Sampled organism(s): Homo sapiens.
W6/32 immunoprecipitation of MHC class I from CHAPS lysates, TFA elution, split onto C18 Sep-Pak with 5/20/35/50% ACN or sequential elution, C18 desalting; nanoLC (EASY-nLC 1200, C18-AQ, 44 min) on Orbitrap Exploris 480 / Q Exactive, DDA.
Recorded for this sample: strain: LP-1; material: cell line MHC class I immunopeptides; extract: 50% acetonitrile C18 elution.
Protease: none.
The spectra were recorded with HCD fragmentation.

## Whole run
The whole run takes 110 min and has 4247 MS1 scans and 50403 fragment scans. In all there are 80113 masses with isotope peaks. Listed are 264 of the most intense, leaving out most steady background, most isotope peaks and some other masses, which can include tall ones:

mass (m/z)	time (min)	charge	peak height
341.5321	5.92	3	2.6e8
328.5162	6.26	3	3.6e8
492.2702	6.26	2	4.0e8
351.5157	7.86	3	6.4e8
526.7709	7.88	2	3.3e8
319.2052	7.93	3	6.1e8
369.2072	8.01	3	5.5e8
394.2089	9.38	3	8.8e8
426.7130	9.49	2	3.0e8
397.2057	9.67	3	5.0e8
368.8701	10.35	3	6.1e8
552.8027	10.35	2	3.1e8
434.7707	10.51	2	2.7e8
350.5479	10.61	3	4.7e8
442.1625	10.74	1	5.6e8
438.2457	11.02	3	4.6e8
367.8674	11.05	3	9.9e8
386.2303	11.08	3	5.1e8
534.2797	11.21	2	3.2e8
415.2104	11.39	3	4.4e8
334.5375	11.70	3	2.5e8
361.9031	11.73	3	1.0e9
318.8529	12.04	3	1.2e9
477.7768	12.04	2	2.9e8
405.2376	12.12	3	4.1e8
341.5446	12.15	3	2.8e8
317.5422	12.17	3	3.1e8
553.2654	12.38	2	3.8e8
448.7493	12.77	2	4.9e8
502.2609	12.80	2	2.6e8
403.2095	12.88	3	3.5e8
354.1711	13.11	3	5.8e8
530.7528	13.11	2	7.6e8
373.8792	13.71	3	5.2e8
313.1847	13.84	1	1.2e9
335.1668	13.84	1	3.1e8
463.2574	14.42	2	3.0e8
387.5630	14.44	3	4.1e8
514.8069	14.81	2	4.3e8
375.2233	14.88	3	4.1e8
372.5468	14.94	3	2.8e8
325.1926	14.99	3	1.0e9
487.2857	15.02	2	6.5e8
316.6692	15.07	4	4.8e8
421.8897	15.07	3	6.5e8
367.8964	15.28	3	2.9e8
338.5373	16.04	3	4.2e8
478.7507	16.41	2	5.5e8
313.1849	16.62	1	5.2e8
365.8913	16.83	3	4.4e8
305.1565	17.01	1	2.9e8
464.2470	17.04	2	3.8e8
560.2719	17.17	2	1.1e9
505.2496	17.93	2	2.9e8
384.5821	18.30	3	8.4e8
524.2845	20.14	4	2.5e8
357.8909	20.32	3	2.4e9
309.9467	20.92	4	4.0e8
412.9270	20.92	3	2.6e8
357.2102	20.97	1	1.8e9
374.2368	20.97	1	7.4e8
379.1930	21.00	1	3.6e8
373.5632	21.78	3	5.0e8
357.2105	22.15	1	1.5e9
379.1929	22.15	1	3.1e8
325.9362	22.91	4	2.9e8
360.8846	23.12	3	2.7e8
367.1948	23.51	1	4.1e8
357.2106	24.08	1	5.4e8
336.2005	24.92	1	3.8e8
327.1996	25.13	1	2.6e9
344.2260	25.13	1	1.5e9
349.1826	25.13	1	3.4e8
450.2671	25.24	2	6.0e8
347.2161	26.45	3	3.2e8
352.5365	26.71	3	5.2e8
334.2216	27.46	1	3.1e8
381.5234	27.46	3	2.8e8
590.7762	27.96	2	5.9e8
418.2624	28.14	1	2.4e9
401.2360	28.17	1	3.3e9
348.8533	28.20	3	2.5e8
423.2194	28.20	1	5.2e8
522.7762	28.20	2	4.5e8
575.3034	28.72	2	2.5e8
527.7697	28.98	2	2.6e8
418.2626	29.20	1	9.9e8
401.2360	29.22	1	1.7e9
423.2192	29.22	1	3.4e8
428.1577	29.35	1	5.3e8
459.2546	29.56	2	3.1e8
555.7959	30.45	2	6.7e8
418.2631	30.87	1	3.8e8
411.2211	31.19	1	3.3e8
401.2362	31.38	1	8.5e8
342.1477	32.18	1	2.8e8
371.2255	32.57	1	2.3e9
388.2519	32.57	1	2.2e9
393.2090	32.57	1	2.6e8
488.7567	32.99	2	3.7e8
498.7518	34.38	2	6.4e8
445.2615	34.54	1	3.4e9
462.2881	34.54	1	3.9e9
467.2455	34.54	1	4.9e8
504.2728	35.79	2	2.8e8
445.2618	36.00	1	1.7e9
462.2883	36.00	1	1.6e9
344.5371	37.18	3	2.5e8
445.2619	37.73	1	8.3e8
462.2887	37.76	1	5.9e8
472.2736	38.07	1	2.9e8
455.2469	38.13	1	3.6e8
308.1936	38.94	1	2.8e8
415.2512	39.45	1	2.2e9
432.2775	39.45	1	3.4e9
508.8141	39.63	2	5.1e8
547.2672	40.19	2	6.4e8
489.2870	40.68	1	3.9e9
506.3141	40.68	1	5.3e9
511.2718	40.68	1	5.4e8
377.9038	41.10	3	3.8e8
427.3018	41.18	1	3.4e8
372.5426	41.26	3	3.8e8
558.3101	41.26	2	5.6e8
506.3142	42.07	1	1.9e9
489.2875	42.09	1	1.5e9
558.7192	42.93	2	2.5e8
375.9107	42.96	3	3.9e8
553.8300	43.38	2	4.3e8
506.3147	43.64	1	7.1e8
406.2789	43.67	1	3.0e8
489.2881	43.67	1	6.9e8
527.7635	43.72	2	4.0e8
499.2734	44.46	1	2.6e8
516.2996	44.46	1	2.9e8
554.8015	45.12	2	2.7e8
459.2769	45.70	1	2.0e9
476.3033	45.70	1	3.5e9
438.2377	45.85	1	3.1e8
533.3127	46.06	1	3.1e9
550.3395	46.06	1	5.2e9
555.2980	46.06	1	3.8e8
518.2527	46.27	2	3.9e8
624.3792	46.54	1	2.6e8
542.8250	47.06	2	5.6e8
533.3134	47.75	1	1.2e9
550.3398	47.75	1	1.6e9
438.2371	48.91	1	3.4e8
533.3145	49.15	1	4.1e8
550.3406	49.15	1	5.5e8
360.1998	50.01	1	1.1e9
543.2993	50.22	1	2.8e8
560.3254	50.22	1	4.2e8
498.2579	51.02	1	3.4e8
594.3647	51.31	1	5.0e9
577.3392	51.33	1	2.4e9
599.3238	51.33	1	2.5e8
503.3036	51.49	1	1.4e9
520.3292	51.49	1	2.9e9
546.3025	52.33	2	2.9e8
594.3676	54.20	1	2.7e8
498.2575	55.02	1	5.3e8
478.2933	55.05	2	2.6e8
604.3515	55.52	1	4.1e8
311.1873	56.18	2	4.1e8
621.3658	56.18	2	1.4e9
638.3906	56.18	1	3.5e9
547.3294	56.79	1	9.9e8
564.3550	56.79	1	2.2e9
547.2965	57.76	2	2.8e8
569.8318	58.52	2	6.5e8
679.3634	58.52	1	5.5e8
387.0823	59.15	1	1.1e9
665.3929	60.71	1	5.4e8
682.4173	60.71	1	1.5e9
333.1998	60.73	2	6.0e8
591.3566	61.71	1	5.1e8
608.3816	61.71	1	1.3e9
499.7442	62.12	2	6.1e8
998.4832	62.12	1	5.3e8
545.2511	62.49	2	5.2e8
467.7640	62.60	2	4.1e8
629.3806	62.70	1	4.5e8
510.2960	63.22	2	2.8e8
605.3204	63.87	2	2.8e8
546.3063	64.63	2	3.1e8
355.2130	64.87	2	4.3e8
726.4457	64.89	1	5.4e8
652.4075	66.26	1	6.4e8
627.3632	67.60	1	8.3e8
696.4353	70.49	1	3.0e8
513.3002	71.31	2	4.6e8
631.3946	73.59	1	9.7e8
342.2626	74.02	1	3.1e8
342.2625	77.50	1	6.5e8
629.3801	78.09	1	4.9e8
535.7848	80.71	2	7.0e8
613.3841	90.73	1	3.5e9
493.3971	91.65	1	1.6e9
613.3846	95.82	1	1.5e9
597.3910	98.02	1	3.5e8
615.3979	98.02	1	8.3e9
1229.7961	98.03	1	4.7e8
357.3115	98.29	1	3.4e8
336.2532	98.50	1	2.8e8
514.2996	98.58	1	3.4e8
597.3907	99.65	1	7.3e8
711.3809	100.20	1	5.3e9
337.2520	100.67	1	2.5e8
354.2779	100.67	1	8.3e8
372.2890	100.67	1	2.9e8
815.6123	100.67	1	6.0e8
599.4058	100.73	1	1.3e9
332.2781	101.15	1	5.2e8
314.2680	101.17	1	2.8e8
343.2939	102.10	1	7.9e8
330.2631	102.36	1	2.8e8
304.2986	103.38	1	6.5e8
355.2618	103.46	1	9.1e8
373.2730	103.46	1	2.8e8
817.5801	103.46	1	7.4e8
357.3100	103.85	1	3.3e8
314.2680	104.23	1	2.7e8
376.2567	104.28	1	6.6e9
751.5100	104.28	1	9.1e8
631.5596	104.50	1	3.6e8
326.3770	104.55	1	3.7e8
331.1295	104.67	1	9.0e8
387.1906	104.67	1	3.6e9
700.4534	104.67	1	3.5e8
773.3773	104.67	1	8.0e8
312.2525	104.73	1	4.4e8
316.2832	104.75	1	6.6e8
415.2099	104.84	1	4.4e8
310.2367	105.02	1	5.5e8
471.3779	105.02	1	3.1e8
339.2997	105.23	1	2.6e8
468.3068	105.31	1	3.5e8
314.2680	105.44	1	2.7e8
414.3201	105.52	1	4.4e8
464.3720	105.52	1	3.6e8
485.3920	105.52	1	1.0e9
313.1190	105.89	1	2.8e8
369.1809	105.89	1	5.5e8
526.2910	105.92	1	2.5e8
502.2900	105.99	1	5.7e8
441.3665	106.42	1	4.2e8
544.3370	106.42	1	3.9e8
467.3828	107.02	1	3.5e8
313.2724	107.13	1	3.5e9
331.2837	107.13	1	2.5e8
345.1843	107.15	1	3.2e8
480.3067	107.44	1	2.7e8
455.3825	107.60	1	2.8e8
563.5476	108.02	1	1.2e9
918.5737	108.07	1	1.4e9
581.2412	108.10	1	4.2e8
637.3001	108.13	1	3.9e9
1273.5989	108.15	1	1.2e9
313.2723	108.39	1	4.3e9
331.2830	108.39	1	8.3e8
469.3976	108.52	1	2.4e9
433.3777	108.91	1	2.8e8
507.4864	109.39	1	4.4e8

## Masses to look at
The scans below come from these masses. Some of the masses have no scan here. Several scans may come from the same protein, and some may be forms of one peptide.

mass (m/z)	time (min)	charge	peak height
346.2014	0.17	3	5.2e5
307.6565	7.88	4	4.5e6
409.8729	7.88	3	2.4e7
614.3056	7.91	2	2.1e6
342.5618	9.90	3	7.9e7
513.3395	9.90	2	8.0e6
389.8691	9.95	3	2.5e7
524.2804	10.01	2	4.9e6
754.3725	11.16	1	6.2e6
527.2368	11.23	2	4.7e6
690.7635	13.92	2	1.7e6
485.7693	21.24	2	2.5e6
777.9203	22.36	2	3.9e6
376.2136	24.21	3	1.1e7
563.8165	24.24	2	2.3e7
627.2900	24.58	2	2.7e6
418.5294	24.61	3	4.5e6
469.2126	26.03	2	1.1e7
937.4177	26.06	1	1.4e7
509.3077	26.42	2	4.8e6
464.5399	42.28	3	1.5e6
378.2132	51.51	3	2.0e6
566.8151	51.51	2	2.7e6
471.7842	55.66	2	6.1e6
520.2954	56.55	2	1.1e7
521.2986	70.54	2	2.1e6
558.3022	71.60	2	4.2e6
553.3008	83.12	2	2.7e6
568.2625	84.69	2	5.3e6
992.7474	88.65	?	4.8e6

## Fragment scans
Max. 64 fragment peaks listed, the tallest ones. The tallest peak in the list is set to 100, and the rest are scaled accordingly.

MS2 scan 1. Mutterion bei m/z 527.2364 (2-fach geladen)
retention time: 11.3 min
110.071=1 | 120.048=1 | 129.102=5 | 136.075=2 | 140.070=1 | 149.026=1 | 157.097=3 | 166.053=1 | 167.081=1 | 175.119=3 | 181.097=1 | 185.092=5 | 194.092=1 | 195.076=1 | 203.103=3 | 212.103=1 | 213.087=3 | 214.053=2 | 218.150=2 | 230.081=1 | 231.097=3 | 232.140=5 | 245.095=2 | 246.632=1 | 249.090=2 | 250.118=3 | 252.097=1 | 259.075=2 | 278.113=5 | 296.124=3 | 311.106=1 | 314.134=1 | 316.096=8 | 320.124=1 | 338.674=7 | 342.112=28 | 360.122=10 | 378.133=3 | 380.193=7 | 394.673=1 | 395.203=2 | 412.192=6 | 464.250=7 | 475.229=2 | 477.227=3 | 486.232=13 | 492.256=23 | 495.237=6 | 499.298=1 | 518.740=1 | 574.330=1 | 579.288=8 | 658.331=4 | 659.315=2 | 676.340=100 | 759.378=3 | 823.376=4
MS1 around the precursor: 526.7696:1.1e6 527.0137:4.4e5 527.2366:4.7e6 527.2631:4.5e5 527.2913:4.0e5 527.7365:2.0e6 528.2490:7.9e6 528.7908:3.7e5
Assigned peaks: 136.08 -> Y immonium; 157.10 -> int. PS-CO; 167.08 -> int. PS-H2O; 175.12 -> y1; 185.09 -> int. PS; 203.10 -> a2; 213.09 -> b2-H2O; 231.10 -> b2; 232.14 -> y2; 245.10 -> int. M(ox)P; 246.63 -> y4^2+; 249.09 -> int. TM(ox); 314.13 -> b3-CH4SO; 338.67 -> y6^2+; 360.12 -> b3-H2O; 378.13 -> b3; 380.19 -> y7-CH4SO^2+; 395.20 -> y3; 412.19 -> y7^2+; 475.23 -> y4-NH3; 492.26 -> y4; 495.24 -> precursor-CH4SO^2+; 579.29 -> y5; 658.33 -> y6-H2O; 659.32 -> y6-NH3; 676.34 -> y6; 759.38 -> y7-CH4SO; 823.38 -> y7
Matches: {"ETM(ox)PSPYGR": "high, 99%"}
Protein: DNA topoisomerase 2-beta (TOP2B, Q02880)

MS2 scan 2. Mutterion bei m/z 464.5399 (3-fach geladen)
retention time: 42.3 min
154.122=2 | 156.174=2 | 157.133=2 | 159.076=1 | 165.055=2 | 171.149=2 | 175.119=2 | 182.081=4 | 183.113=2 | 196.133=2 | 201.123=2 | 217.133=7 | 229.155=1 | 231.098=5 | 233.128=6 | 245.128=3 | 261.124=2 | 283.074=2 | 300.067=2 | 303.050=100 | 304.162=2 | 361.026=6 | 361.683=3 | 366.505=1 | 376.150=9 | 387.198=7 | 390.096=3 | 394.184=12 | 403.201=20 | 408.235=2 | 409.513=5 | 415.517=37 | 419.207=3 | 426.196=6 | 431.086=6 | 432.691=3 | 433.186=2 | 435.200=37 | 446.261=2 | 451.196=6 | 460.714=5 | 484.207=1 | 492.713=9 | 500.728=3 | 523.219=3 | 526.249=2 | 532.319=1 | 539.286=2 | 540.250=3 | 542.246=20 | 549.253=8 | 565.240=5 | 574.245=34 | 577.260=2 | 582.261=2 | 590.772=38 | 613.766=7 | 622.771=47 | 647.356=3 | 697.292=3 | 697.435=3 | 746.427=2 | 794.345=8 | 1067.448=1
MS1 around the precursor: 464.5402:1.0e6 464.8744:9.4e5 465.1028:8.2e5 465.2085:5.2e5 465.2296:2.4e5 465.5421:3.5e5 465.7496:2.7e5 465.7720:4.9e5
Assigned peaks: 217.13 -> a2; 245.13 -> b2; 376.15 -> int. PYD; 387.20 -> y3-CH4SO; 403.20 -> y6-CH4SO^2+; 415.52 -> y9^3+; 426.20 -> y6-H2O^2+; 433.19 -> y3-H2O; 435.20 -> y6^2+; 451.20 -> y3; 460.71 -> y7-CH4SO^2+; 492.71 -> y7^2+; 523.22 -> b4; 542.25 -> y8-CH4SO^2+; 565.24 -> y8-H2O^2+; 574.25 -> y8^2+; 590.77 -> y9-CH4SO^2+; 613.77 -> y9-H2O^2+; 622.77 -> y9^2+; 794.35 -> int. PYDFRD
Matches: {"FPYDFRDERM(ox)": "high, 99%"}
Protein: Ras-GEF domain-containing family member 1B (RASGEF1B, Q0VAM2)

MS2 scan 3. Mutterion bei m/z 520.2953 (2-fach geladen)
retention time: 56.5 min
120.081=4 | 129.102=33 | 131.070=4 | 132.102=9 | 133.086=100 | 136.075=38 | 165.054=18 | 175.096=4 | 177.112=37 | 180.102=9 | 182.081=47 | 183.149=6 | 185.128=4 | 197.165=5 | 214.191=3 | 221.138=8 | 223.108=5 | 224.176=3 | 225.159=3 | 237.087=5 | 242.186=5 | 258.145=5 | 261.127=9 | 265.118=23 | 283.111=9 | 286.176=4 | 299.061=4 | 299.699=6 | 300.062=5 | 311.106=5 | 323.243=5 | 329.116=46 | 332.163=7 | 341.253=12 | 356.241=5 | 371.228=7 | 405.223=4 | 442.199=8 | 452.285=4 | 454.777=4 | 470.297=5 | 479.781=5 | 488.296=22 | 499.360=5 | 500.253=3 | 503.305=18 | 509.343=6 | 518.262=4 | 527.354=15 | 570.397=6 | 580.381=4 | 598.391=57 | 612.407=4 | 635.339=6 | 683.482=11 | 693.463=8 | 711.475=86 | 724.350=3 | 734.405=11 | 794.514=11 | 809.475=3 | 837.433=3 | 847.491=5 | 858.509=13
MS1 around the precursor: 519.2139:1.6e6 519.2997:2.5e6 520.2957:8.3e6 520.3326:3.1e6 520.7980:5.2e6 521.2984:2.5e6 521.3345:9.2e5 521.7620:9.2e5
Assigned peaks: 136.08 -> Y immonium; 182.08 -> y1; 185.13 -> int. AL; 214.19 -> a2; 224.18 -> b2-H2O; 225.16 -> b2-NH3; 242.19 -> b2; 258.15 -> int. SVA; 261.13 -> int. LM(ox); 265.12 -> y2-CH4SO; 286.18 -> int. VSV; 299.70 -> b6^2+; 311.11 -> y2-H2O; 323.24 -> b3-H2O; 329.12 -> y2; 332.16 -> int. ALM(ox); 341.25 -> b3; 356.24 -> b7^2+; 371.23 -> int. SVAL; 442.20 -> y3; 488.30 -> precursor-CH4SO^2+; 499.36 -> a5; 509.34 -> b5-H2O; 527.35 -> b5; 570.40 -> a6; 580.38 -> b6-H2O; 598.39 -> b6; 635.34 -> y6-CH4SO; 683.48 -> a7; 693.46 -> b7-H2O; 711.48 -> b7; 734.41 -> y7-CH4SO; 794.51 -> b8-CH4SO; 847.49 -> y8-CH4SO; 858.51 -> b8
Matches: {"KLVSVALM(ox)Y": "high, 99%"}
Protein: Pro-adrenomedullin (ADM, P35318)

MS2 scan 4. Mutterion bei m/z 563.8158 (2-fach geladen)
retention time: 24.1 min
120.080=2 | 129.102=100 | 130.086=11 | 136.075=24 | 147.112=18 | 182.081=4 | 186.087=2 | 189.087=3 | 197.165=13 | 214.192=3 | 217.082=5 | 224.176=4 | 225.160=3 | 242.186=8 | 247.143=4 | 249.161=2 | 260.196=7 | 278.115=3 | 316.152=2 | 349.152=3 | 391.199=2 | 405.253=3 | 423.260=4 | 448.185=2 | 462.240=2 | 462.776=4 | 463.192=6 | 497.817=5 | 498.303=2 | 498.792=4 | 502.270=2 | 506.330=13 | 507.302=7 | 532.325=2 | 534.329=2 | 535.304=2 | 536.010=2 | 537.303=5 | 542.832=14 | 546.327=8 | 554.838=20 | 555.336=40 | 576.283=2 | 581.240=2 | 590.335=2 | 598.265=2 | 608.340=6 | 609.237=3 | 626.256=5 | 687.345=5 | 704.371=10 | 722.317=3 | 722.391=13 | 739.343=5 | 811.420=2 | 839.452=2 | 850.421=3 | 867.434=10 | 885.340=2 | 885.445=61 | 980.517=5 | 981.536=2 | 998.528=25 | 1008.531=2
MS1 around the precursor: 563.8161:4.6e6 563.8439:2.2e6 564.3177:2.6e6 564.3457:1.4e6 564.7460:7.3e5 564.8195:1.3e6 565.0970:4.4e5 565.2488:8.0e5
Assigned peaks: 129.10 -> y1-H2O; 130.09 -> y1-NH3; 136.08 -> Y immonium; 147.11 -> y1; 186.09 -> int. NA; 214.19 -> a2; 224.18 -> b2-H2O; 225.16 -> b2-NH3; 242.19 -> b2; 260.20 -> y2; 278.12 -> int. YN; 349.15 -> int. YNA; 391.20 -> int. IYN; 405.25 -> b3; 423.26 -> y3; 463.19 -> int. YNAN; 502.27 -> b4-NH3; 537.30 -> y4; 608.34 -> y5; 687.35 -> b6-NH3; 704.37 -> b6; 867.43 -> b7; 885.45 -> y7; 980.52 -> b8; 998.53 -> y8
Matches: {"KIYNANYLK": "high, 99%"}
Protein: Protein FAM216A (FAM216A, Q8WUB2)

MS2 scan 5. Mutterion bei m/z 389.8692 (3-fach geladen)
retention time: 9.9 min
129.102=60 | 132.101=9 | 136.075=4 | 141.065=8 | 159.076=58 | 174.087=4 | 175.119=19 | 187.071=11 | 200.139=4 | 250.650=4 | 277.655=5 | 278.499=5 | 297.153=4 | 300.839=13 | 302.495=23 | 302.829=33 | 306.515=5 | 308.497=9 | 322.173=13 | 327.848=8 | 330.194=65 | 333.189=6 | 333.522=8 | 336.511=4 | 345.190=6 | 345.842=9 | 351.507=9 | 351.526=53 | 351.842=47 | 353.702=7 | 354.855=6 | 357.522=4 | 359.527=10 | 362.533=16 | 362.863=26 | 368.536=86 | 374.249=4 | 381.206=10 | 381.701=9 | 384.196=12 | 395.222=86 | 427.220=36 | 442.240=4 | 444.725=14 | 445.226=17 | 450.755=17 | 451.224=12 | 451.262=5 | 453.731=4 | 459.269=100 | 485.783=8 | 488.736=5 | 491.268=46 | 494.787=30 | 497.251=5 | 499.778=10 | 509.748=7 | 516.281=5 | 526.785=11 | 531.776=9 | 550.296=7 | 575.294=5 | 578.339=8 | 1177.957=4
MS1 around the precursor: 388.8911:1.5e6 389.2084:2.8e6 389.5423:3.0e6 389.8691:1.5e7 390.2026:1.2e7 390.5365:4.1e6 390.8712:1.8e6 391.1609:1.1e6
Assigned peaks: 159.08 -> a2; 175.12 -> y1; 187.07 -> b2; 297.15 -> b3-H2O; 327.85 -> y7^3+; 345.19 -> y5-NH3^2+; 351.53 -> y8^3+; 353.70 -> y5^2+; 368.54 -> precursor-CH4SO^3+; 384.20 -> precursor-NH3^3+; 395.22 -> y6-CH4SO^2+; 427.22 -> y6^2+; 451.22 -> y3; 459.27 -> y7-CH4SO^2+; 488.74 -> b8-NH3^2+; 491.27 -> y7^2+; 494.79 -> y8-CH4SO^2+; 526.79 -> y8^2+; 550.30 -> y4
Matches: {"DAKM(ox)RVFER": "high, 99%"}
Protein: Phagosome assembly factor 1 (PHAF1, Q9BSU1)

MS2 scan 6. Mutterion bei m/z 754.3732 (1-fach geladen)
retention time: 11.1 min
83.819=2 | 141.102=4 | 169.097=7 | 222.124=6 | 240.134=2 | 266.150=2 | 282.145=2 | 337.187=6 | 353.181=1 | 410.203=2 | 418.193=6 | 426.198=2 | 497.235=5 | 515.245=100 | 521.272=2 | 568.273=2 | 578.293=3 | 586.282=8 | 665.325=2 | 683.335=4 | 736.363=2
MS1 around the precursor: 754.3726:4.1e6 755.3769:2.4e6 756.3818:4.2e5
Assigned peaks: 141.10 -> a2; 169.10 -> b2; 240.13 -> b3; 266.15 -> int. PAP; 282.15 -> int. PPS; 337.19 -> b4; 353.18 -> int. APPS; 418.19 -> y5; 426.20 -> int. PPSGS; 497.24 -> y6-H2O; 515.25 -> y6; 521.27 -> b6; 568.27 -> y7-H2O; 578.29 -> b7; 586.28 -> y7; 665.33 -> b8; 683.34 -> y8; 736.36 -> precursor-H2O
Matches: {"APAPPSGSA": "high, 99%"}
Protein: Pro-adrenomedullin (ADM, P35318)

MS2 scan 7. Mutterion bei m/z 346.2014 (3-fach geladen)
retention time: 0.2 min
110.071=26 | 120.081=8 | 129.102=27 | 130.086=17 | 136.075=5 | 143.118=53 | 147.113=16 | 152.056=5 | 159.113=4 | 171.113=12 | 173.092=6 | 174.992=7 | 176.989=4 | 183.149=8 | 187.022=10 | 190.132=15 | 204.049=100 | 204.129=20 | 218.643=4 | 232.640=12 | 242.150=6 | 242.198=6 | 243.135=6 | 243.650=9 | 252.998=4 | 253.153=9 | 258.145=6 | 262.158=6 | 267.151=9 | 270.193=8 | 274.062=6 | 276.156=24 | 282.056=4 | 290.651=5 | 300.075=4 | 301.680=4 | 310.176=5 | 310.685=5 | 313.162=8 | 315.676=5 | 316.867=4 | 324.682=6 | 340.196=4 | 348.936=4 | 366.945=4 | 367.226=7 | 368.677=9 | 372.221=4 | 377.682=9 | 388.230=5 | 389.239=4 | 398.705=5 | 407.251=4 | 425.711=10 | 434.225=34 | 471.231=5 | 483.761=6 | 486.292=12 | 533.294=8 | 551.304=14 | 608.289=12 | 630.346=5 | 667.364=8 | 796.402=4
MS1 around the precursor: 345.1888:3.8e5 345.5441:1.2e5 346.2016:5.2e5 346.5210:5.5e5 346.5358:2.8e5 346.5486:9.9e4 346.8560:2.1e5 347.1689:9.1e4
Assigned peaks: 110.07 -> H immonium; 129.10 -> y1-H2O; 130.09 -> y1-NH3; 143.12 -> a2; 147.11 -> y1; 171.11 -> b2; 232.64 -> b4^2+; 243.65 -> y4^2+; 258.15 -> y2-H2O; 267.15 -> b5-H2O^2+; 276.16 -> y2; 315.68 -> b6-H2O^2+; 324.68 -> b6^2+; 340.20 -> precursor-H2O^3+; 372.22 -> b7-H2O^2+; 389.24 -> y3; 486.29 -> y4; 533.29 -> b5-H2O; 551.30 -> b5; 630.35 -> b6-H2O
Matches: {"LGHRSPLEK": "high, 99%"}
Protein: M-phase phosphoprotein 9 (MPHOSPH9, Q99550)

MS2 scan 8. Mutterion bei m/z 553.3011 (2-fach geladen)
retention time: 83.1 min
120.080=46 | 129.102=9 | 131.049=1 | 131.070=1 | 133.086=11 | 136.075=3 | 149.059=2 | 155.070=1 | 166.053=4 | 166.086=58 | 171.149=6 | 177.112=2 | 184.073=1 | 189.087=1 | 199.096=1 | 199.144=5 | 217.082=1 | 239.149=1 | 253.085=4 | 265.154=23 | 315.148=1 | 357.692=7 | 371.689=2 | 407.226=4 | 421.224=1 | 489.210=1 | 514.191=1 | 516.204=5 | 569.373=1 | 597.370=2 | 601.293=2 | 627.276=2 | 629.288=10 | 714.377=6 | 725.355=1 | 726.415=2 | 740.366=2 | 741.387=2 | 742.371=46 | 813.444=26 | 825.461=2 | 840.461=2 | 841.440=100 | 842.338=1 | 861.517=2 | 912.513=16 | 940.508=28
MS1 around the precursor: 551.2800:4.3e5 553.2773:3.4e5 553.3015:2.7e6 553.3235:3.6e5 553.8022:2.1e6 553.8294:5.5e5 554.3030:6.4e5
Assigned peaks: 120.08 -> F immonium; 166.09 -> y1; 171.15 -> int. VV-CO; 199.14 -> int. VV; 217.08 -> a2; 265.15 -> y2; 315.15 -> b5^2+; 371.69 -> b6^2+; 421.22 -> b7^2+; 516.20 -> b4; 601.29 -> a5; 629.29 -> b5; 714.38 -> a6; 742.37 -> b6; 813.44 -> a7; 841.44 -> b7; 861.52 -> y7; 912.51 -> a8; 940.51 -> b8
Matches: {"DEDRLLVVF": "fairly high, 90%"}
Protein: Ubiquitin carboxyl-terminal hydrolase 34 (USP34, Q70CQ2)

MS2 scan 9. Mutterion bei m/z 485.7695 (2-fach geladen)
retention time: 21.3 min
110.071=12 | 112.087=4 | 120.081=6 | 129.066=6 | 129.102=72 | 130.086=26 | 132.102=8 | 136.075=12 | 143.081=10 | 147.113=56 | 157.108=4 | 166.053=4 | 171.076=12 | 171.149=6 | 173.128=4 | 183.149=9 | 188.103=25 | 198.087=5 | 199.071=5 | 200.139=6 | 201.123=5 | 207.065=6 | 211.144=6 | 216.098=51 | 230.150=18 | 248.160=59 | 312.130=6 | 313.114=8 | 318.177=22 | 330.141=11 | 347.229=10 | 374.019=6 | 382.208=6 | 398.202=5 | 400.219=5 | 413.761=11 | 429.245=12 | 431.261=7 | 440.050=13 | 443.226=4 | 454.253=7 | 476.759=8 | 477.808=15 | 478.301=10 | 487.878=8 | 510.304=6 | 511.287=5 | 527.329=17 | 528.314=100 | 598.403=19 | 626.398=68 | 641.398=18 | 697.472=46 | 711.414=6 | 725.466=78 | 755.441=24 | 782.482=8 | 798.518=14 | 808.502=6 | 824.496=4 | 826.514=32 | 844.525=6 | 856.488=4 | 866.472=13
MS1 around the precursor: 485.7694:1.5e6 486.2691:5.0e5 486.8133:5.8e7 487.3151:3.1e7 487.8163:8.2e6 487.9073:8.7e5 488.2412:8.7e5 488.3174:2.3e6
Assigned peaks: 129.10 -> y1-H2O; 130.09 -> y1-NH3; 147.11 -> y1; 188.10 -> a2; 198.09 -> b2-H2O; 199.07 -> b2-NH3; 216.10 -> b2; 312.13 -> b3-H2O; 313.11 -> b3-NH3; 318.18 -> y3; 330.14 -> b3; 382.21 -> int. PIGN; 431.26 -> y4; 443.23 -> b4; 476.76 -> precursor-H2O^2+; 511.29 -> y5-NH3; 528.31 -> y5; 641.40 -> y6; 755.44 -> y7; 856.49 -> y8
Matches: {"NTNIPIGNK": "high, 99%"}
Protein: Ubiquitin carboxyl-terminal hydrolase 34 (USP34, Q70CQ2)

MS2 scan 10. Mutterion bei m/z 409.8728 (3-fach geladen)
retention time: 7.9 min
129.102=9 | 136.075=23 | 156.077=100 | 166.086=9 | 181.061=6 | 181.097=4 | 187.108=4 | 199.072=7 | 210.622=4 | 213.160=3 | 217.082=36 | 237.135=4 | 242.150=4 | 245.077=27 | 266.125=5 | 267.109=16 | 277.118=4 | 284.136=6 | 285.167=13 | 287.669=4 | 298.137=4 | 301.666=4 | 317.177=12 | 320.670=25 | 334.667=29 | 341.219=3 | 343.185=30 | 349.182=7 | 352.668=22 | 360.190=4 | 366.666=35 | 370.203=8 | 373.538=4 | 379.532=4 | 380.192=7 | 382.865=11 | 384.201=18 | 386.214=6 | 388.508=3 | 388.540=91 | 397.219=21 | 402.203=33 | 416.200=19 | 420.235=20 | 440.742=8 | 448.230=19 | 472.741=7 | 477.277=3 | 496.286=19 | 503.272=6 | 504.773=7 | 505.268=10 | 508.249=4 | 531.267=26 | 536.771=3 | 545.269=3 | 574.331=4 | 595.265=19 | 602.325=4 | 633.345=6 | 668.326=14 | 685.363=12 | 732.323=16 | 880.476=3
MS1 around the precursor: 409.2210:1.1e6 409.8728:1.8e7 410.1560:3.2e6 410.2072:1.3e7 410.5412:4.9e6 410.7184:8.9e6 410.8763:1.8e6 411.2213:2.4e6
Assigned peaks: 136.08 -> Y immonium; 156.08 -> y1; 213.16 -> int. VL; 237.14 -> int. HV; 242.15 -> int. LQ; 266.13 -> y2-H2O; 267.11 -> y2-NH3; 284.14 -> y2; 285.17 -> b2; 298.14 -> b4^2+; 317.18 -> y5^2+; 341.22 -> int. VLQ; 366.67 -> b5^2+; 380.19 -> y3-NH3; 388.54 -> precursor-CH4SO^3+; 397.22 -> y3; 416.20 -> b6^2+; 420.24 -> a3; 448.23 -> b3; 472.74 -> b7^2+; 496.29 -> y4; 531.27 -> b4-CH4SO; 536.77 -> b8^2+; 595.27 -> b4; 633.35 -> y5; 668.33 -> b5-CH4SO; 732.32 -> b5; 880.48 -> b7-CH4SO
Matches: {"RQYM(ox)HVLQH": "high, 99%"}
Protein: Protein FAM216A (FAM216A, Q8WUB2)

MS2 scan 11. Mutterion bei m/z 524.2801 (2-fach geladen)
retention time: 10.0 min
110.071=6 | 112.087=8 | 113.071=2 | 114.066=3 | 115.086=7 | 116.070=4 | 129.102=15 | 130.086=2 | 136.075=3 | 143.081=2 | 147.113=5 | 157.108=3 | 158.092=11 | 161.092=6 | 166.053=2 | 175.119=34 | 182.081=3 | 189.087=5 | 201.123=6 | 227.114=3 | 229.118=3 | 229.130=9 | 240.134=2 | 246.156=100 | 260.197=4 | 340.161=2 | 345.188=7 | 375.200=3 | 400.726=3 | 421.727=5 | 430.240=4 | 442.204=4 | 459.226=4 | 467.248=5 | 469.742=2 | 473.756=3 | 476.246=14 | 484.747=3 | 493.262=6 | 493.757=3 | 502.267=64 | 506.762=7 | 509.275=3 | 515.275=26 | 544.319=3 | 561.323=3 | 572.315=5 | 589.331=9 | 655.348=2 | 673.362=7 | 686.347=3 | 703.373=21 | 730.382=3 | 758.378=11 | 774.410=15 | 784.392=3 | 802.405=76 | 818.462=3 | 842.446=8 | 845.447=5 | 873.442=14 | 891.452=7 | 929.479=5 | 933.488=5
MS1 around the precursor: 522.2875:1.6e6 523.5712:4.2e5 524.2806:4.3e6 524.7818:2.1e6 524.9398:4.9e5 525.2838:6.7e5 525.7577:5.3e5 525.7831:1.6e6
Assigned peaks: 112.09 -> R-NH3 immonium; 157.11 -> y1-H2O; 158.09 -> y1-NH3; 161.09 -> a2; 175.12 -> y1; 189.09 -> b2; 229.13 -> y2-NH3; 246.16 -> y2; 345.19 -> b3; 375.20 -> y3; 421.73 -> y7-NH3^2+; 430.24 -> y7^2+; 442.20 -> b4-NH3; 459.23 -> b4; 473.76 -> y8^2+; 476.25 -> y4; 515.28 -> precursor-H2O^2+; 544.32 -> a5; 572.32 -> b5; 589.33 -> y5; 655.35 -> b6-H2O; 673.36 -> b6; 686.35 -> y6-NH3; 703.37 -> y6; 774.41 -> a7; 784.39 -> b7-H2O; 802.41 -> b7; 842.45 -> y7-NH3; 845.45 -> a8; 873.44 -> b8; 929.48 -> y8-NH3
Matches: {"TSRNITEAR": "high, 99%"}
Protein: TIMELESS-interacting protein (TIPIN, Q9BVW5)

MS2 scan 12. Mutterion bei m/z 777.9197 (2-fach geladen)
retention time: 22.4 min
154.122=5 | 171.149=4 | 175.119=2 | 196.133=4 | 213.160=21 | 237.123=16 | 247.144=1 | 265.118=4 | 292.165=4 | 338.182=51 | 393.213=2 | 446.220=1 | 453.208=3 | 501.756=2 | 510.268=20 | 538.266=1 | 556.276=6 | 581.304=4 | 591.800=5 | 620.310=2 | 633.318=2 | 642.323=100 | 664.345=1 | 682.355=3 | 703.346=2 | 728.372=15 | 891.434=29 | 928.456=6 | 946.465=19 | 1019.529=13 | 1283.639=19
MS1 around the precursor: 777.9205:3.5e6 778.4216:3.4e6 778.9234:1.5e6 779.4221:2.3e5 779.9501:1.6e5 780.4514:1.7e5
Assigned peaks: -
Matches: unknown

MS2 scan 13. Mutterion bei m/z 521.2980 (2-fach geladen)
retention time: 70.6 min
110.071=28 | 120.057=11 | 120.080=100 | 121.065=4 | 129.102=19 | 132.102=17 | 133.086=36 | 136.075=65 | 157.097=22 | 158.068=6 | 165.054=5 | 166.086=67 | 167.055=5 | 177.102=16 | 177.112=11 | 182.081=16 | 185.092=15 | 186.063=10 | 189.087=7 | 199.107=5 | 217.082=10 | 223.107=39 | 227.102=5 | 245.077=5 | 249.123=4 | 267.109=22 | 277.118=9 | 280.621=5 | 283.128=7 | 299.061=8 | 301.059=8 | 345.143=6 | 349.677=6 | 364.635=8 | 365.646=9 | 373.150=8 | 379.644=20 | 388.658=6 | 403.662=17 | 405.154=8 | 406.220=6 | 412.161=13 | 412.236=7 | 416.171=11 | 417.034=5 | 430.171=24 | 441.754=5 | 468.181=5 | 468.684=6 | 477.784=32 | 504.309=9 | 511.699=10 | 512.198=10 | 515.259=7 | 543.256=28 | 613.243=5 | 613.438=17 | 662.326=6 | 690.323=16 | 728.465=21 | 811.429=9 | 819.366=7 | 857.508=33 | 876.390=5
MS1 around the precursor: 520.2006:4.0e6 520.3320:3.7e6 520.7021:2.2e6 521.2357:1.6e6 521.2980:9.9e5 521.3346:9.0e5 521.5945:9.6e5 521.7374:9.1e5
Assigned peaks: 132.10 -> y1; 157.10 -> a2; 185.09 -> b2; 349.68 -> b6^2+; 406.22 -> b7^2+; 477.78 -> y8^2+; 613.44 -> y5; 728.47 -> y6; 811.43 -> b7; 857.51 -> y7
Matches: {"SPEDLRLVL": "high, 99%"}
Protein: Protein MENT (MENT, Q9BUN1)

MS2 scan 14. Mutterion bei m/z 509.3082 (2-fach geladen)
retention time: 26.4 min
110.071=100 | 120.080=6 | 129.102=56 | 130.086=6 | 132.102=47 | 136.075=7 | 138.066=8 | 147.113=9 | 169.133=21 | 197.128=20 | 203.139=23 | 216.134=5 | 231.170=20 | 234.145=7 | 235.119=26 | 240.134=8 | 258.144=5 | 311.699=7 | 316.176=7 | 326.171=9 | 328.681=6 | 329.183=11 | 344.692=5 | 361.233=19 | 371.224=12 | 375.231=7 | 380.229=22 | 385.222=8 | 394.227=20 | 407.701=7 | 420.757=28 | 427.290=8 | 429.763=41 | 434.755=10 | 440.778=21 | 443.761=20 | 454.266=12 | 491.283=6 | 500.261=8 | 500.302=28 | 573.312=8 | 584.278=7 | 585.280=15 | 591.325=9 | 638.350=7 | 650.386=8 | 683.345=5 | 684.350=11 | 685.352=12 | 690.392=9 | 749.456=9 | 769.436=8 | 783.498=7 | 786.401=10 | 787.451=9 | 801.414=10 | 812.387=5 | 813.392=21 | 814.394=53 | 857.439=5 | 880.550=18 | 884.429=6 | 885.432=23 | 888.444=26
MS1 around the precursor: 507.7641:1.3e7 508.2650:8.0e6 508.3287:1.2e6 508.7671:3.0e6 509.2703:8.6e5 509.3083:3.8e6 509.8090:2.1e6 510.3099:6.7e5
Assigned peaks: 110.07 -> H immonium; 132.10 -> y1; 231.17 -> y2; 235.12 -> b2; 316.18 -> b3-H2O; 326.17 -> int. PVE; 344.69 -> b6^2+; 385.22 -> b7-H2O^2+; 394.23 -> b7^2+; 427.29 -> y4; 434.76 -> b8-H2O^2+; 440.78 -> y8^2+; 443.76 -> b8^2+; 454.27 -> int. PVEK; 500.30 -> precursor-H2O^2+; 573.31 -> b5-H2O; 591.33 -> b5; 650.39 -> int. PVEKPV; 769.44 -> b7-H2O; 783.50 -> y7; 787.45 -> b7; 880.55 -> y8
Matches: {"HPVEKPVVL": "high, 99%"}
Protein: Phagosome assembly factor 1 (PHAF1, Q9BSU1)

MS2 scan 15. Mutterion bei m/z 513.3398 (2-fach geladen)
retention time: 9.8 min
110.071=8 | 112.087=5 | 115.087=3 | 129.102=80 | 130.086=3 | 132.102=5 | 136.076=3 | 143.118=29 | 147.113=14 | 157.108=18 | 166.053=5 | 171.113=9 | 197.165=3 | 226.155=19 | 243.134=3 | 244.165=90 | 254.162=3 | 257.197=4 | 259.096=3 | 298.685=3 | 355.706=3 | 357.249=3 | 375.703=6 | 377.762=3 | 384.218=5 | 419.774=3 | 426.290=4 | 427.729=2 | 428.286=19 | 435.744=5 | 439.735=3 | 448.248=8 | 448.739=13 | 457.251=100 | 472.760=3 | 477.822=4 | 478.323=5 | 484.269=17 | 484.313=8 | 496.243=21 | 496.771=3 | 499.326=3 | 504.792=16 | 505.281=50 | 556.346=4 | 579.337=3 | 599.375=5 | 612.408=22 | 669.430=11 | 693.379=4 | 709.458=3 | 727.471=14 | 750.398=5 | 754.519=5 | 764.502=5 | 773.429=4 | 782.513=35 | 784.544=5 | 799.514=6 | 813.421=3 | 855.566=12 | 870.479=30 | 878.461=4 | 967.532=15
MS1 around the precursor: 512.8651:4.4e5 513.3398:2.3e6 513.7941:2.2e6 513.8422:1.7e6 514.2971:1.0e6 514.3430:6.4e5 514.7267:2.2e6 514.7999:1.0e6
Assigned peaks: 129.10 -> y1-H2O; 130.09 -> y1-NH3; 143.12 -> a2; 147.11 -> y1; 171.11 -> b2; 226.16 -> y2-H2O; 244.17 -> y2; 357.25 -> y3; 419.77 -> y7-NH3^2+; 428.29 -> y7^2+; 477.82 -> y8^2+; 484.31 -> int. KELI; 499.33 -> int. KKEL; 556.35 -> b5; 599.38 -> y5; 669.43 -> b6; 709.46 -> y6-H2O; 727.47 -> y6; 754.52 -> a7; 764.50 -> b7-H2O; 782.51 -> b7; 855.57 -> y7
Matches: {"AVKKELIPK": "high, 99%"}
Protein: Something about silencing protein 10 (UTP3, Q9NQZ2)

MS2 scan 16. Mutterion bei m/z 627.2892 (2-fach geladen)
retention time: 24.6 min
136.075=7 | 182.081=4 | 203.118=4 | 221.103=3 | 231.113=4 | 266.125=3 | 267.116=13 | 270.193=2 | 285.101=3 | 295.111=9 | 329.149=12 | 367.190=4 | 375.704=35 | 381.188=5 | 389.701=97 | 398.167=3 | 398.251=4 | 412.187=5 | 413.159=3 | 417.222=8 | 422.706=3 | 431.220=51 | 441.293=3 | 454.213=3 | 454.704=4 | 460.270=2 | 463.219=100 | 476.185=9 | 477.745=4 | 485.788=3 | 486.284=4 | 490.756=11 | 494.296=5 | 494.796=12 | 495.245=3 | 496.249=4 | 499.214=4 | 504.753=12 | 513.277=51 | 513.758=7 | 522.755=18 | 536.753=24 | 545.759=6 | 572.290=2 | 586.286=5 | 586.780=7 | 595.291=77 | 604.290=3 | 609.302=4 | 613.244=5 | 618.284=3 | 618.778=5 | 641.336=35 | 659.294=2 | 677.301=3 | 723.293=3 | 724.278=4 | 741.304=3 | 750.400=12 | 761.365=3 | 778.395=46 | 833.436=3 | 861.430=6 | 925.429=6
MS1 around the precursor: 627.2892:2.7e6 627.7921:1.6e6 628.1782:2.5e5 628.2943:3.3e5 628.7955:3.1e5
Assigned peaks: 136.08 -> Y immonium; 182.08 -> y1; 266.13 -> int. QH; 267.12 -> int. M(ox)F-CO; 270.19 -> b2; 285.10 -> int. HM(ox); 295.11 -> int. M(ox)F; 329.15 -> y2; 381.19 -> b6-NH3^2+; 389.70 -> b6^2+; 398.25 -> b3; 412.19 -> y3-CH4SO; 413.16 -> int. QHM(ox); 454.21 -> b7-H2O^2+; 454.70 -> b7-NH3^2+; 463.22 -> b7^2+; 476.19 -> y3; 496.25 -> b4-NH3; 513.28 -> b4; 536.75 -> b8^2+; 595.29 -> precursor-CH4SO^2+; 613.24 -> y4; 618.28 -> precursor-H2O^2+; 618.78 -> precursor-NH3^2+; 641.34 -> b5; 677.30 -> y5-CH4SO; 724.28 -> y5-NH3; 741.30 -> y5; 750.40 -> a6; 761.37 -> b6-NH3; 778.40 -> b6; 861.43 -> b7-CH4SO; 925.43 -> b7
Matches: {"RLQDQHM(ox)FY": "high, 99%"}
Protein: Solute carrier family 25 member 32 (SLC25A32, Q9H2D1)

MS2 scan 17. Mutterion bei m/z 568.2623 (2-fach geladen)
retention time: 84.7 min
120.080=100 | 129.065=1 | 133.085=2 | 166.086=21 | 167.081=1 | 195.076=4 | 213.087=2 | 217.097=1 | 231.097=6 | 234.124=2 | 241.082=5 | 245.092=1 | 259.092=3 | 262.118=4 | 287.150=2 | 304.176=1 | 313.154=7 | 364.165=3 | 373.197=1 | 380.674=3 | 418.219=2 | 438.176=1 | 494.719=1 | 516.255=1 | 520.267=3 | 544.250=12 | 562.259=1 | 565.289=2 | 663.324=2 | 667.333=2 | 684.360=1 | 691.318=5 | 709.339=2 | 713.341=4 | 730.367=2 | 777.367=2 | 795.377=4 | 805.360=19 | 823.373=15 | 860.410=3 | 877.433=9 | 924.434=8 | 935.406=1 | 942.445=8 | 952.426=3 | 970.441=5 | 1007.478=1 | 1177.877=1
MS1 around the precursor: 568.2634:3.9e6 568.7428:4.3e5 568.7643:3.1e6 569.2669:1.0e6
Assigned peaks: 120.08 -> F immonium; 166.09 -> y1; 231.10 -> a2; 234.12 -> int. FN-CO; 241.08 -> b2-H2O; 259.09 -> b2; 262.12 -> int. FN; 304.18 -> int. FR; 313.15 -> y2; 418.22 -> int. RFN; 544.25 -> b4-H2O; 562.26 -> b4; 565.29 -> int. FRFN; 691.32 -> b5-H2O; 713.34 -> y5-NH3; 730.37 -> y5; 795.38 -> a6; 805.36 -> b6-H2O; 823.37 -> b6; 860.41 -> y6-NH3; 877.43 -> y6; 942.45 -> a7; 952.43 -> b7-H2O; 970.44 -> b7
Matches: {"EEFRFNFF": "high, 99%"}
Protein: UPF0488 protein C8orf33 (C8orf33, Q9H7E9)

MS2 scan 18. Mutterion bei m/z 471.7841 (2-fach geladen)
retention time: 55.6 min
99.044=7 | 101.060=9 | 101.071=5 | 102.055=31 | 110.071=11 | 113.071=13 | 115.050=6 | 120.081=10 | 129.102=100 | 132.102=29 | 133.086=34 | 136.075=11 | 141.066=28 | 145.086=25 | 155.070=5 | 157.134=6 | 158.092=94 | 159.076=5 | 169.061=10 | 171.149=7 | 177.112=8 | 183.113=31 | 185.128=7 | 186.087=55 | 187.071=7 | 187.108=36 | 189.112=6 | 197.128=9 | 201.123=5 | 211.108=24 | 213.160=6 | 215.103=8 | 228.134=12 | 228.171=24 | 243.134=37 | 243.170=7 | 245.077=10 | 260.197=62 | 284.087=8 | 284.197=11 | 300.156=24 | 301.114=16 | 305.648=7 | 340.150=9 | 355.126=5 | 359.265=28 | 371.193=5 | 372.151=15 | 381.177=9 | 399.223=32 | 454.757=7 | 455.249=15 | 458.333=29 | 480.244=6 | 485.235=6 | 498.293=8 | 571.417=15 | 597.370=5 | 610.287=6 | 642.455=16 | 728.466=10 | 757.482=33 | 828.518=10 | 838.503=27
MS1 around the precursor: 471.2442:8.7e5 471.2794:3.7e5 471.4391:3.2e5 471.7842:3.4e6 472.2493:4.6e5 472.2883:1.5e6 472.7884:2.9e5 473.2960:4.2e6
Assigned peaks: 132.10 -> y1; 158.09 -> a2; 169.06 -> b2-NH3; 186.09 -> b2; 243.17 -> y2-NH3; 260.20 -> y2; 284.09 -> b3-NH3; 284.20 -> int. AIV; 300.16 -> int. DAI; 301.11 -> b3; 355.13 -> b4-NH3; 359.27 -> y3; 371.19 -> int. ADAI; 372.15 -> b4; 399.22 -> int. DAIV; 458.33 -> y4; 485.24 -> b5; 571.42 -> y5; 642.46 -> y6; 757.48 -> y7; 828.52 -> y8
Matches: {"NADAIVVKL": "high, 99%"}
Protein: Staphylococcal nuclease domain-containing protein 1 (SND1, Q7KZF4)

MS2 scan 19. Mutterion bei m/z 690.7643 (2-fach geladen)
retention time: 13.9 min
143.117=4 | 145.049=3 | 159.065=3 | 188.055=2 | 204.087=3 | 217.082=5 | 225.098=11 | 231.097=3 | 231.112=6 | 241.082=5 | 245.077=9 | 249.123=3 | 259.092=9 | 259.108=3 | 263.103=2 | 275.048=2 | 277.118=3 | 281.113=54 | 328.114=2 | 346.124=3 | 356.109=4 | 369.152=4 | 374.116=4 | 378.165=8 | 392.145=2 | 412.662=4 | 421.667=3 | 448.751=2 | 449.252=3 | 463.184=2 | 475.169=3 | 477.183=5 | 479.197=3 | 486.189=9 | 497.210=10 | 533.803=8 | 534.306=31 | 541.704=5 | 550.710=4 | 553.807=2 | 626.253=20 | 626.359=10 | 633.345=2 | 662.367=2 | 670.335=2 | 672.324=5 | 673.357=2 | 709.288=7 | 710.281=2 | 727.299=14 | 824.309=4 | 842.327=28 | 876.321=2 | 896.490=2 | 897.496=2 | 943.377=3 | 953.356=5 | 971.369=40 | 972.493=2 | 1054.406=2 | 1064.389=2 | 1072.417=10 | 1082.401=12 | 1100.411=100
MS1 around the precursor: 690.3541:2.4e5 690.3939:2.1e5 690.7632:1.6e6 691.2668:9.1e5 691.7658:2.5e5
Assigned peaks: 217.08 -> int. TD; 225.10 -> b2; 231.10 -> int. ET; 241.08 -> int. EE-H2O; 245.08 -> int. DE; 249.12 -> int. EF-CO; 259.09 -> int. EE; 259.11 -> int. EF-H2O; 263.10 -> y2-H2O; 277.12 -> int. EF; 281.11 -> y2; 328.11 -> int. ETD-H2O; 346.12 -> int. ETD; 369.15 -> b4; 392.15 -> y3-H2O; 412.66 -> b8-H2O^2+; 421.67 -> b8^2+; 475.17 -> int. ETDE; 477.18 -> b9-H2O^2+; 479.20 -> b5-H2O; 486.19 -> b9^2+; 497.21 -> b5; 541.70 -> b10-H2O^2+; 550.71 -> b10^2+; 626.25 -> b6; 709.29 -> b7-H2O; 710.28 -> b7-NH3; 727.30 -> b7; 824.31 -> b8-H2O; 842.33 -> b8; 943.38 -> a9; 953.36 -> b9-H2O; 971.37 -> b9; 1072.42 -> a10; 1082.40 -> b10-H2O; 1100.41 -> b10
Matches: {"SHGSQETDEEFD": "high, 99%"}
Protein: Cytochrome c oxidase subunit 5A, mitochondrial (COX5A, P20674)

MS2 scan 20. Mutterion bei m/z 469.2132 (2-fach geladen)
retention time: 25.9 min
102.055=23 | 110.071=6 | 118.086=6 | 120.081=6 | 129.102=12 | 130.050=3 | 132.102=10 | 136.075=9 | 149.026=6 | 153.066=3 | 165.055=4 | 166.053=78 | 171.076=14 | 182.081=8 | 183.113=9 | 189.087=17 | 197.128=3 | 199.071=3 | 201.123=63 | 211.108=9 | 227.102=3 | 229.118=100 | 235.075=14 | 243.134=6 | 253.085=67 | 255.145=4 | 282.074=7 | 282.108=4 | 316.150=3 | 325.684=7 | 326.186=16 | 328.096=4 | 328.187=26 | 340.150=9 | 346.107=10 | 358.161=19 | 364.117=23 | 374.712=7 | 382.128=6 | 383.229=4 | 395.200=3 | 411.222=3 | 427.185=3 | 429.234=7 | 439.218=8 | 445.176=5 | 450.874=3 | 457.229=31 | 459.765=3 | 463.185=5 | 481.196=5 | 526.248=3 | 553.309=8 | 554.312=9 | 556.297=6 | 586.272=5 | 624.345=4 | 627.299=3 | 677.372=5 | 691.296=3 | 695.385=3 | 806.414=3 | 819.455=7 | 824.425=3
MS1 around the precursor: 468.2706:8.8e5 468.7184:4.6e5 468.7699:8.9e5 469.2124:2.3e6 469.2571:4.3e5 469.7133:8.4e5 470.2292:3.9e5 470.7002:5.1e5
Assigned peaks: 102.06 -> E immonium; 166.05 -> y1; 189.09 -> y2-CH4SO; 201.12 -> a2; 211.11 -> b2-H2O; 229.12 -> b2; 235.08 -> y2-H2O; 253.09 -> y2; 316.15 -> int. VES; 328.19 -> b3; 340.15 -> int. EVE-H2O; 358.16 -> int. EVE; 364.12 -> y3-H2O; 382.13 -> y3; 429.23 -> a4; 439.22 -> b4-H2O; 457.23 -> b4; 463.19 -> y4-H2O; 481.20 -> y4; 556.30 -> b5; 691.30 -> y6-H2O
Matches: {"VEVEVESM(ox)": "high, 98%"}
Protein: Staphylococcal nuclease domain-containing protein 1 (SND1, Q7KZF4)

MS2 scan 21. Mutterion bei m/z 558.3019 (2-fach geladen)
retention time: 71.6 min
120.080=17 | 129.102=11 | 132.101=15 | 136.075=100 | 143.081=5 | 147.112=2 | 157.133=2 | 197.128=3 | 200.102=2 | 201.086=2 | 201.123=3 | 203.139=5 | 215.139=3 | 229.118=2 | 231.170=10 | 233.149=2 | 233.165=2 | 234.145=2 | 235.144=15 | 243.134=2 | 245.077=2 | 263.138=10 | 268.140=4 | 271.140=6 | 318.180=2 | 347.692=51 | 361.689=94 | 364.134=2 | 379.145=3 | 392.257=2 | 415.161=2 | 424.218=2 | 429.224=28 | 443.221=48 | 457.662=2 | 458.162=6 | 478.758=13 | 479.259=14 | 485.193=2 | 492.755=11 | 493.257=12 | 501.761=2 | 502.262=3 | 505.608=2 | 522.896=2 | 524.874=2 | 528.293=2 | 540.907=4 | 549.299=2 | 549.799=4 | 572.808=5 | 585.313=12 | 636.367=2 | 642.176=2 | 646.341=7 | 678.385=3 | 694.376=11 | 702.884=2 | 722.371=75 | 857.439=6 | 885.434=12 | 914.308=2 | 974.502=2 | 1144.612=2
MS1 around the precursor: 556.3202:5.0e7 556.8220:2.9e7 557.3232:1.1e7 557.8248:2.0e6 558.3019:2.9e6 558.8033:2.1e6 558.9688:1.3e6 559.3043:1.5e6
Assigned peaks: 120.08 -> F immonium; 132.10 -> y1; 136.08 -> Y immonium; 231.17 -> y2; 235.14 -> int. YV-CO; 263.14 -> int. YV; 268.14 -> b2; 318.18 -> int. IFG; 361.69 -> b6^2+; 443.22 -> b7^2+; 492.76 -> b8^2+; 493.26 -> b8^2+ M+1; 528.29 -> b4; 549.30 -> precursor-H2O^2+; 585.31 -> b5; 694.38 -> a6; 722.37 -> b6; 857.44 -> a7; 885.43 -> b7
Matches: {"(pyro)-QRIFGHYVL": "high, 98%"}
Protein: Homeobox protein cut-like 1 (CUX1, P39880)

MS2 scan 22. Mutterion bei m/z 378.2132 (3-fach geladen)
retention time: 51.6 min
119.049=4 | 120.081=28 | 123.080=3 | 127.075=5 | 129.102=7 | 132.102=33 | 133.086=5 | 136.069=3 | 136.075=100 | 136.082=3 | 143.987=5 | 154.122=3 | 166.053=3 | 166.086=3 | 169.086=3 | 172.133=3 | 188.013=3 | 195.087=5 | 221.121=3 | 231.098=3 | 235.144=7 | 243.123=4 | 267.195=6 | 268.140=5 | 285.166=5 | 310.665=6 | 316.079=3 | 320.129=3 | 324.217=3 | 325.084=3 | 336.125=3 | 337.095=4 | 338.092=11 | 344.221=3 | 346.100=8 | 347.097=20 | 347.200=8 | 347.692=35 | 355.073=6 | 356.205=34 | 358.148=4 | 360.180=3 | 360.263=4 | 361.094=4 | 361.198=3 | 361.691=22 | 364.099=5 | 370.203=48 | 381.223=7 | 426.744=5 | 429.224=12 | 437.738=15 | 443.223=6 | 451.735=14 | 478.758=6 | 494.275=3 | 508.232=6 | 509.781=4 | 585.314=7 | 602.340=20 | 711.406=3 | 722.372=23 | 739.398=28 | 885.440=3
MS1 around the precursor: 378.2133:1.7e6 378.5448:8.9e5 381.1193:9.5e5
Against scan 21, the neutral mass is about 17.03 Da heavier. Recurring here: scan 21's y1. Shifted by that mass, divided by the ion's charge: that scan's b2 to 285.17, b5 to 602.34, b6 to 739.40, b6^2+ to 370.20, b7^2+ to 451.74.
Assigned peaks: 120.08 -> F immonium; 132.10 -> y1; 136.08 -> Y immonium; 195.09 -> int. GH; 268.14 -> b2-NH3; 285.17 -> b2; 358.15 -> int. GHY; 361.20 -> b6-H2O^2+; 361.69 -> b6-NH3^2+; 370.20 -> b6^2+; 381.22 -> b3-NH3; 443.22 -> b7-NH3^2+; 451.74 -> b7^2+; 494.28 -> y8-NH3^2+; 585.31 -> b5-NH3; 602.34 -> b5; 711.41 -> a6; 722.37 -> b6-NH3; 739.40 -> b6; 885.44 -> b7-NH3
Matches: {"QRIFGHYVL": "high, 99%"}
Protein: Homeobox protein cut-like 1 (CUX1, P39880)

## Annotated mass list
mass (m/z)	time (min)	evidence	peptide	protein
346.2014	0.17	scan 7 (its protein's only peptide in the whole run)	LGHRSPLEK	MPHOSPH9 (rests on one peptide)
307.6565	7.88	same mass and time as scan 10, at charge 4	RQYM(ox)HVLQH	FAM216A
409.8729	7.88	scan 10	RQYM(ox)HVLQH	FAM216A
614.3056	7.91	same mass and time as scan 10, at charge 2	RQYM(ox)HVLQH	FAM216A
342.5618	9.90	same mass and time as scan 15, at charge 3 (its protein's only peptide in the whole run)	AVKKELIPK	UTP3 (rests on one peptide)
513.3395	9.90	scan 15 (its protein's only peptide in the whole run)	AVKKELIPK	UTP3 (rests on one peptide)
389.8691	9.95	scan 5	DAKM(ox)RVFER	PHAF1
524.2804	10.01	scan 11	TSRNITEAR	TIPIN
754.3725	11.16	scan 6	APAPPSGSA	ADM
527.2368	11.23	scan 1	ETM(ox)PSPYGR	TOP2B
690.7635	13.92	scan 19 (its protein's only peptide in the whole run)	SHGSQETDEEFD	COX5A (rests on one peptide)
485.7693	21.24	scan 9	NTNIPIGNK	USP34
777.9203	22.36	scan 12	unknown	-
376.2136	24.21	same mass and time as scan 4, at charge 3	KIYNANYLK	FAM216A
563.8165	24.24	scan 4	KIYNANYLK	FAM216A
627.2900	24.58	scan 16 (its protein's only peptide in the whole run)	RLQDQHM(ox)FY	SLC25A32 (rests on one peptide)
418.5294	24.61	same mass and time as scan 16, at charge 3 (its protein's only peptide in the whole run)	RLQDQHM(ox)FY	SLC25A32 (rests on one peptide)
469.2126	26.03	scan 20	VEVEVESM(ox)	SND1
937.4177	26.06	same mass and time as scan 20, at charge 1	VEVEVESM(ox)	SND1
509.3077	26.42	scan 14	HPVEKPVVL	PHAF1
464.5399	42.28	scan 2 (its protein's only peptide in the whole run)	FPYDFRDERM(ox)	RASGEF1B (rests on one peptide)
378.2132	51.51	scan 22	QRIFGHYVL	CUX1
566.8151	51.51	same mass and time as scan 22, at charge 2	QRIFGHYVL	CUX1
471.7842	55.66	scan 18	NADAIVVKL	SND1
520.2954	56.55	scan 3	KLVSVALM(ox)Y	ADM
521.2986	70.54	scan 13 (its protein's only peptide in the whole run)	SPEDLRLVL	MENT (rests on one peptide)
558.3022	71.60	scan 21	(pyro)-QRIFGHYVL	CUX1
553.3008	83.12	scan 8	DEDRLLVVF	USP34
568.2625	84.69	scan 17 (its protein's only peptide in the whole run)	EEFRFNFF	C8orf33 (rests on one peptide)
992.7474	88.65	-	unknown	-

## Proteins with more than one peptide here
- Scans 3 and 6: 2 peptides of Pro-adrenomedullin (ADM, P35318). These scans cover residues 2-10 and 173-181 of its 185 residues.
- Scans 4 and 10: 2 peptides of Protein FAM216A (FAM216A, Q8WUB2). These scans cover residues 119-127 and 132-140 of its 273 residues.
- Scans 5 and 14: 2 peptides of Phagosome assembly factor 1 (PHAF1, Q9BSU1). These scans cover residues 229-237 and 360-368 of its 422 residues.
- Scans 8 and 9: 2 peptides of Ubiquitin carboxyl-terminal hydrolase 34 (USP34, Q70CQ2). These scans cover residues 493-501 and 2956-2964 of its 3546 residues.
- Scans 18 and 20: 2 peptides of Staphylococcal nuclease domain-containing protein 1 (SND1, Q7KZF4). These scans cover residues 352-360 and 594-601 of its 910 residues.